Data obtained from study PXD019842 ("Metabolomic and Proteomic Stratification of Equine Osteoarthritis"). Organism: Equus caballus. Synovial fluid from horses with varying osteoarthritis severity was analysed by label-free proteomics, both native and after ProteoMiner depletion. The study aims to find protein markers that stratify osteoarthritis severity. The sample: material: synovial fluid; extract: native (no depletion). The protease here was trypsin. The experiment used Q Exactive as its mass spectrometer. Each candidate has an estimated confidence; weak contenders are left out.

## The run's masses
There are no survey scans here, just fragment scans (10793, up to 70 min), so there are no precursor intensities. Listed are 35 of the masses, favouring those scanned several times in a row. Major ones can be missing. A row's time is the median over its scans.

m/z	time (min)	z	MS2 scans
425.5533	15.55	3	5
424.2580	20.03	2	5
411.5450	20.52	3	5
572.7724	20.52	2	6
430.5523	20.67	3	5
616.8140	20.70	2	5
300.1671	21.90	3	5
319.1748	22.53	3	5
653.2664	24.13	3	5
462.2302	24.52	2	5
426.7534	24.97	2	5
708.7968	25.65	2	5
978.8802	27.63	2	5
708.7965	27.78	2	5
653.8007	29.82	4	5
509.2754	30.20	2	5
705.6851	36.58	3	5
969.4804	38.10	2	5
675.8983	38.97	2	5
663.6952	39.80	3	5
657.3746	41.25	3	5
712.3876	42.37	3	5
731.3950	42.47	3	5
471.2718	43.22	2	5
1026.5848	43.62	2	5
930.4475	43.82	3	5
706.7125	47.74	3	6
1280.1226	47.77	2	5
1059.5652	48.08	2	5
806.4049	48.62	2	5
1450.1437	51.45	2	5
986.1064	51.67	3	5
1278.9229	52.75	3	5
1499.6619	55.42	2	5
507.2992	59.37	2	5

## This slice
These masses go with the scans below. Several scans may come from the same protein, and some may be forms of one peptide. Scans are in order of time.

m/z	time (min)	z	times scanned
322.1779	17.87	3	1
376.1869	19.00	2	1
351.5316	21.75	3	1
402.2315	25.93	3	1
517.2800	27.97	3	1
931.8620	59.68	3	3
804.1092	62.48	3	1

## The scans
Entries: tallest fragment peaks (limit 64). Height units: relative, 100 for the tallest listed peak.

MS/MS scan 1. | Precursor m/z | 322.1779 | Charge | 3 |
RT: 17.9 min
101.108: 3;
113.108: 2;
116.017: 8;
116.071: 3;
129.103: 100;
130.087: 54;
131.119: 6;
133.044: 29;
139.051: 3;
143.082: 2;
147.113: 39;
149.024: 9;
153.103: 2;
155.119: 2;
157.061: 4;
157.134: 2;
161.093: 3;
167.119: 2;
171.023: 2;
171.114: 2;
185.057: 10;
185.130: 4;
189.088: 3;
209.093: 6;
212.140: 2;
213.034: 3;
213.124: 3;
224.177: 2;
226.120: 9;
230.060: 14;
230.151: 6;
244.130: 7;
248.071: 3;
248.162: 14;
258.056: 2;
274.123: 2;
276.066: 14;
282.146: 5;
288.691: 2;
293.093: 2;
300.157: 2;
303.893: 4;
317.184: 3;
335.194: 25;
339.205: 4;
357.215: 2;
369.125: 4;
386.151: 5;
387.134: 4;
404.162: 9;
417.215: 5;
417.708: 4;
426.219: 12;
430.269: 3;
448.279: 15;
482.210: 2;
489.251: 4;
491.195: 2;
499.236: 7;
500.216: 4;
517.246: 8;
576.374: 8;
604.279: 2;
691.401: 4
Ion assignments: 147.113 y1; 248.162 y2; 335.194 y3; 448.279 y4; 576.374 y5; 288.691 y5^2; 691.401 y6; 426.219 y7^2; 274.123 b2; 517.246 b4; 129.103 y1-18; 130.087 y1-17; 230.151 y2-18; 116.071 y2-17^2; 317.184 y3-18; 430.269 y4-18; 417.215 y7-18^2; 417.708 y7-17^2; 499.236 b4-18; 500.216 b4-17; 489.251 a4; 161.093 internal-ST-28; 189.088 internal-ST; 244.130 internal-DK; 248.071 internal-C[Carbamidomethyl]D-28; 276.066 internal-C[Carbamidomethyl]D; 357.215 internal-DKL; 404.162 internal-C[Carbamidomethyl]DK; 101.108 imm(K); 133.044 imm(C(cam))
Leading candidate: IC[Carbamidomethyl]DKLSTK
Confidence: very high

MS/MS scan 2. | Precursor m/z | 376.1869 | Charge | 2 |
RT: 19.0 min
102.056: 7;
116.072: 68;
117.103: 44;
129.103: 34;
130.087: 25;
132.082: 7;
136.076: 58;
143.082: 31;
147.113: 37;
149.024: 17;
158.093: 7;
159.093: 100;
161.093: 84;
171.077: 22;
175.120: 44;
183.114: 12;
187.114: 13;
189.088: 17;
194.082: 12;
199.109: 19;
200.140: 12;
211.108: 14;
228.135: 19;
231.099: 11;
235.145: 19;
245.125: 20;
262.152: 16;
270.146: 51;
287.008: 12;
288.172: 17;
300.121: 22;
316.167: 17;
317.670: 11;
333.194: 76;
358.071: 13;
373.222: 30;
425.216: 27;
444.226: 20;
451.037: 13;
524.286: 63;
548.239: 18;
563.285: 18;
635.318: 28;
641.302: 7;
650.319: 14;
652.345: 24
Ion assignments: 147.113 y1; 650.319 y6; 199.109 b2; 270.146 b3; 548.239 b5; 129.103 y1-18; 130.087 y1-17; 136.076 imm(Y)
Leading candidate: TPAYDGK
Confidence: moderate

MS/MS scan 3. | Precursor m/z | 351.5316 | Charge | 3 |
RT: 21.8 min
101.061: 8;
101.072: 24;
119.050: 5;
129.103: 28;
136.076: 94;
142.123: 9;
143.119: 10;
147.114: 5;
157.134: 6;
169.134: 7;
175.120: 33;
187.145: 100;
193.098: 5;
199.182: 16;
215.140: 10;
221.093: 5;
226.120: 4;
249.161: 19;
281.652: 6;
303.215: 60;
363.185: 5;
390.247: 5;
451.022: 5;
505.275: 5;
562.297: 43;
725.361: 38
Ion assignments: 175.120 y1; 562.297 y5; 281.652 y5^2; 725.361 y6; 363.185 y6^2; 215.140 b2; 187.145 a2; 136.076 imm(Y)
Leading candidate: TLIYATNTR
Confidence: high

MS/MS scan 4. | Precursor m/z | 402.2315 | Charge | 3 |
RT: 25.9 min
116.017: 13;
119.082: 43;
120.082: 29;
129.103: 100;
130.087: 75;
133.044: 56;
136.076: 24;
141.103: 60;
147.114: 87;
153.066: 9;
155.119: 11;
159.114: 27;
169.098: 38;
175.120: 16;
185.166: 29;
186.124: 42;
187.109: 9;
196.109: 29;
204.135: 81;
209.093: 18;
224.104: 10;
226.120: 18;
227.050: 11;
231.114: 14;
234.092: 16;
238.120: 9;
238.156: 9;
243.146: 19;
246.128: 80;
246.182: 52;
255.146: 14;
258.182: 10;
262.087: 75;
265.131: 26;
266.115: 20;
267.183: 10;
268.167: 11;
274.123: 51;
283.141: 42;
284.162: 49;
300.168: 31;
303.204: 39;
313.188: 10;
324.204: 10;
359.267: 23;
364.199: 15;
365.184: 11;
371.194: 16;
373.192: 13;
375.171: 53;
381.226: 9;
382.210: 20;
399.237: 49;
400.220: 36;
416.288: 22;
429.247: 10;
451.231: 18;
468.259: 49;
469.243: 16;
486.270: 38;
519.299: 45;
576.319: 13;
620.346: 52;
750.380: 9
Ion assignments: 147.114 y1; 246.182 y2; 359.267 y3; 519.299 y4; 620.346 y5; 300.168 b2; 399.237 b3; 486.270 b4; 129.103 y1-18; 130.087 y1-17; 283.141 b2-17; 381.226 b3-18; 382.210 b3-17; 468.259 b4-18; 469.243 b4-17; 373.192 internal-C[Carbamidomethyl]LV; 375.171 internal-TC[Carbamidomethyl]L; 133.044 imm(C(cam))
Leading candidate: [Carbamidomethyl]-NKVSVTC[Carbamidomethyl]LVK
Confidence: low
Also possible: NK[Carbamidomethyl]VSVTC[Carbamidomethyl]LVK, very low

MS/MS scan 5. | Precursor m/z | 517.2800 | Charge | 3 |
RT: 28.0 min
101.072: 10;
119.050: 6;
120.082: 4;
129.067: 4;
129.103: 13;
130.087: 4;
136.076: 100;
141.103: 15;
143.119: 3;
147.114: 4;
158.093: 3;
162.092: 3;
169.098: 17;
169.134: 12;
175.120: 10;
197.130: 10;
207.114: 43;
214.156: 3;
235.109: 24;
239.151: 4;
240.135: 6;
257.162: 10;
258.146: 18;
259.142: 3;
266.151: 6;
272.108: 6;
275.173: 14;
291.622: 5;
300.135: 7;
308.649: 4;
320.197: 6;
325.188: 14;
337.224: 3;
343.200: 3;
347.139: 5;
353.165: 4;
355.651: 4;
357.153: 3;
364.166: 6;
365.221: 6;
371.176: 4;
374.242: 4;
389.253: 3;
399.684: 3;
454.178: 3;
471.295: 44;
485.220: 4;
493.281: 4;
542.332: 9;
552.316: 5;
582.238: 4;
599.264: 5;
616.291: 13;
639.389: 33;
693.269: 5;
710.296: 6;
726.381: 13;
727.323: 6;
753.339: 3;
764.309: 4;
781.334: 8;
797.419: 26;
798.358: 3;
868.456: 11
Ion assignments: 147.114 y1; 275.173 y2; 374.242 y3; 471.295 y4; 542.332 y5; 639.389 y6; 320.197 y6^2; 272.108 b2; 371.176 b3; 485.220 b4; 599.264 b5; 300.135 b5^2; 727.323 b6; 364.166 b6^2; 798.358 b7; 399.684 b7^2; 129.103 y1-18; 130.087 y1-17; 257.162 y2-18; 258.146 y2-17; 353.165 b3-18; 582.238 b5-17; 291.622 b5-17^2; 710.296 b6-17; 355.651 b6-17^2; 781.334 b7-17; 266.151 internal-PAP; 325.188 internal-PVQ; 357.153 internal-NNQ; 365.221 internal-PAPV; 493.281 internal-PAPVQ; 101.072 imm(Q)
Leading candidate: C[Pyro-carbamidomethyl]KVNNQALPAPVQK
Confidence: moderate

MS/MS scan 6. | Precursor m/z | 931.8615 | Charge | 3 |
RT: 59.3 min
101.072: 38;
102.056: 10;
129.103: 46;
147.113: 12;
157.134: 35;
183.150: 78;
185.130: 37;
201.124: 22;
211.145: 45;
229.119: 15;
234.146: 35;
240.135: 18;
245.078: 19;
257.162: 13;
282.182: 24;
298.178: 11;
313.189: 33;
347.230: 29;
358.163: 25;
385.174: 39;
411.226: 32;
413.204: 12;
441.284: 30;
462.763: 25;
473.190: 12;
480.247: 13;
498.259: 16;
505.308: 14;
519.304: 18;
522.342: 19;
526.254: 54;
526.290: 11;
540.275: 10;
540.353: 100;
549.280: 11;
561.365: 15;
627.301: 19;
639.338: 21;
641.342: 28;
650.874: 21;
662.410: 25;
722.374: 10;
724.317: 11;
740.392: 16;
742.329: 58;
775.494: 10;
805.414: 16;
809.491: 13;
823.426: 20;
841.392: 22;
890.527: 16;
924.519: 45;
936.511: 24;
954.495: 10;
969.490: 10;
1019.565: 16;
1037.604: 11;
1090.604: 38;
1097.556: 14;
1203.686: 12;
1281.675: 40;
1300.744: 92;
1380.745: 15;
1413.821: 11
Ion assignments: 147.113 y1; 234.146 y2; 347.230 y3; 561.365 y5; 662.410 y6; 775.494 y7; 890.527 y8; 1019.565 y9; 1090.604 y10; 1203.686 y11; 1300.744 y12; 650.874 y12^2; 1413.821 y13; 185.130 b2; 313.189 b3; 441.284 b4; 540.353 b5; 809.491 b8; 924.519 b9; 462.763 b9^2; 1037.604 b10; 519.304 b10^2; 1281.675 b12; 641.342 b12^2; 1380.745 b13; 129.103 y1-18; 522.342 b5-18; 157.134 a2; 183.150 internal-LP-28; 201.124 internal-LS; 211.145 internal-LP; 229.119 internal-DL; 245.078 internal-ED; 257.162 internal-QK; 282.182 internal-PLA; 298.178 internal-VPT; 358.163 internal-DLE; 385.174 internal-PTAD; 411.226 internal-PLAE; 473.190 internal-DLED; 498.259 internal-PTADL; 526.254 internal-PLAED; 627.301 internal-PTADLE; 639.338 internal-PLAEDI; 101.072 imm(Q); 102.056 imm(E)
Leading candidate: LAQKVPTADLEDVLPLAEDITTILSK
Confidence: very high

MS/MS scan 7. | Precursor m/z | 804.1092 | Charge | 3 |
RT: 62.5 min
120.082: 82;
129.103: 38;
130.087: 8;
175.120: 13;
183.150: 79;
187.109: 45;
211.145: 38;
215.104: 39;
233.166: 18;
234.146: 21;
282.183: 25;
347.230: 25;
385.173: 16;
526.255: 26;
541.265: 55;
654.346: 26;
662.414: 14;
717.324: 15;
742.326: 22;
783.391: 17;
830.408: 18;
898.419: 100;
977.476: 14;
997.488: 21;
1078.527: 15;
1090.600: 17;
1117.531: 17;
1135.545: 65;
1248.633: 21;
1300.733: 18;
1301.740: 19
Ion assignments: 234.146 y2; 347.230 y3; 662.414 y6; 1090.600 y10; 1300.733 y12; 541.265 b5; 654.346 b6; 783.391 b7; 898.419 b8; 997.488 b9; 130.087 y1-17; 129.103 a1; 282.183 internal-PLA; 385.173 internal-PTAD; 526.255 internal-PLAED; 1301.740 y12 isotope
Leading candidate: [Carbamidomethyl]-VPTADLEDVLPLAEDITTILSK
Confidence: low

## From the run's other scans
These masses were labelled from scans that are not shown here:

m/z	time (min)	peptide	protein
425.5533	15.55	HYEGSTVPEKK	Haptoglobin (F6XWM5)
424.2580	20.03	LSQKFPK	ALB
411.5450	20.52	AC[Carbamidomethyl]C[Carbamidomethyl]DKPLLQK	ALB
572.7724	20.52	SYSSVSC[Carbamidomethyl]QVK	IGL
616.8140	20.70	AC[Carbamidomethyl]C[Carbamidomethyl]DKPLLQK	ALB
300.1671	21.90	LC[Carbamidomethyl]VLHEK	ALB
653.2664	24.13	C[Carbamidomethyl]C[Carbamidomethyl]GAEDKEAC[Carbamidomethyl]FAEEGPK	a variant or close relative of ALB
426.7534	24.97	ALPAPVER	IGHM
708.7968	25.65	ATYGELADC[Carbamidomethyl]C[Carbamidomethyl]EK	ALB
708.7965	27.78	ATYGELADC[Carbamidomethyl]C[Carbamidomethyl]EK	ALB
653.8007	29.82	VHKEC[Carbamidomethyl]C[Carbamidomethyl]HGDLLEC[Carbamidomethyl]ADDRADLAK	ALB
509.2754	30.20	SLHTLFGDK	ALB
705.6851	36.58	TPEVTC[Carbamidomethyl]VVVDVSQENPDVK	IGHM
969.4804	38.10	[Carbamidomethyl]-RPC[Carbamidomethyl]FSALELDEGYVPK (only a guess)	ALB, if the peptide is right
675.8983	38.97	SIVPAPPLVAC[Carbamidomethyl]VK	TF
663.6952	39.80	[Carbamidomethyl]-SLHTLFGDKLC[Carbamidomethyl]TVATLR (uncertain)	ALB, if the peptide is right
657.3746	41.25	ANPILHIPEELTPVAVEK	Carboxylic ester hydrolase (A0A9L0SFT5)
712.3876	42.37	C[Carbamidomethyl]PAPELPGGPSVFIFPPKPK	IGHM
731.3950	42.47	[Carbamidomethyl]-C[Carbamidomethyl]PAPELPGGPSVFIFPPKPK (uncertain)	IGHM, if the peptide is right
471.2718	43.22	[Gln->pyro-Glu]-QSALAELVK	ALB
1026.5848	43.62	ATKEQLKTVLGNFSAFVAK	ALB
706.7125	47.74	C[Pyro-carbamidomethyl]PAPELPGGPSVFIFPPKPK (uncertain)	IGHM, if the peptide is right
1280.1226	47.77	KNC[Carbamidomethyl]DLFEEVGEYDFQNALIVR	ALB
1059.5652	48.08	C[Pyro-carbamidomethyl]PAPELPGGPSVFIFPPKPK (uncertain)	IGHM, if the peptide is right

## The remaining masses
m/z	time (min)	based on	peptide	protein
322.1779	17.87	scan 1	IC[Carbamidomethyl]DKLSTK	Vitamin D-binding protein (F6T0P6)
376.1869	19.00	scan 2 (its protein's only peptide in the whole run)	TPAYDGK (uncertain)	MPPE1, if the peptide is right (rests on one peptide)
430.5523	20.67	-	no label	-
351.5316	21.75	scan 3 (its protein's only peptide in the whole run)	TLIYATNTR	Immunoglobulin V-set domain-containing protein (A0A5F5PZ33) (rests on one peptide)
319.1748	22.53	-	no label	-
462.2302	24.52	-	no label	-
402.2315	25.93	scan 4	[Carbamidomethyl]-NKVSVTC[Carbamidomethyl]LVK (uncertain)	IGHM, if the peptide is right
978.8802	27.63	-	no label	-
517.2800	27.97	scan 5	C[Pyro-carbamidomethyl]KVNNQALPAPVQK (uncertain)	a variant or close relative of IGHM, if the peptide is right
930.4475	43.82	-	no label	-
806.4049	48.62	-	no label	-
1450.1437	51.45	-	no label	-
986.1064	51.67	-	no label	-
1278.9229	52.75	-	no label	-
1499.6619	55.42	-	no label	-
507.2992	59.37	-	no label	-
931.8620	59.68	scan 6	LAQKVPTADLEDVLPLAEDITTILSK	Vitamin D-binding protein (F6T0P6)
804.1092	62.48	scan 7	[Carbamidomethyl]-VPTADLEDVLPLAEDITTILSK (only a guess)	Vitamin D-binding protein (F6T0P6), if the peptide is right

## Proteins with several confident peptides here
- Scans 1 and 6: 2 peptides of Vitamin D-binding protein (GC, F6T0P6). These scans cover residues 253-278 and 299-306 of its 488 residues. Scan 7 may belong here too.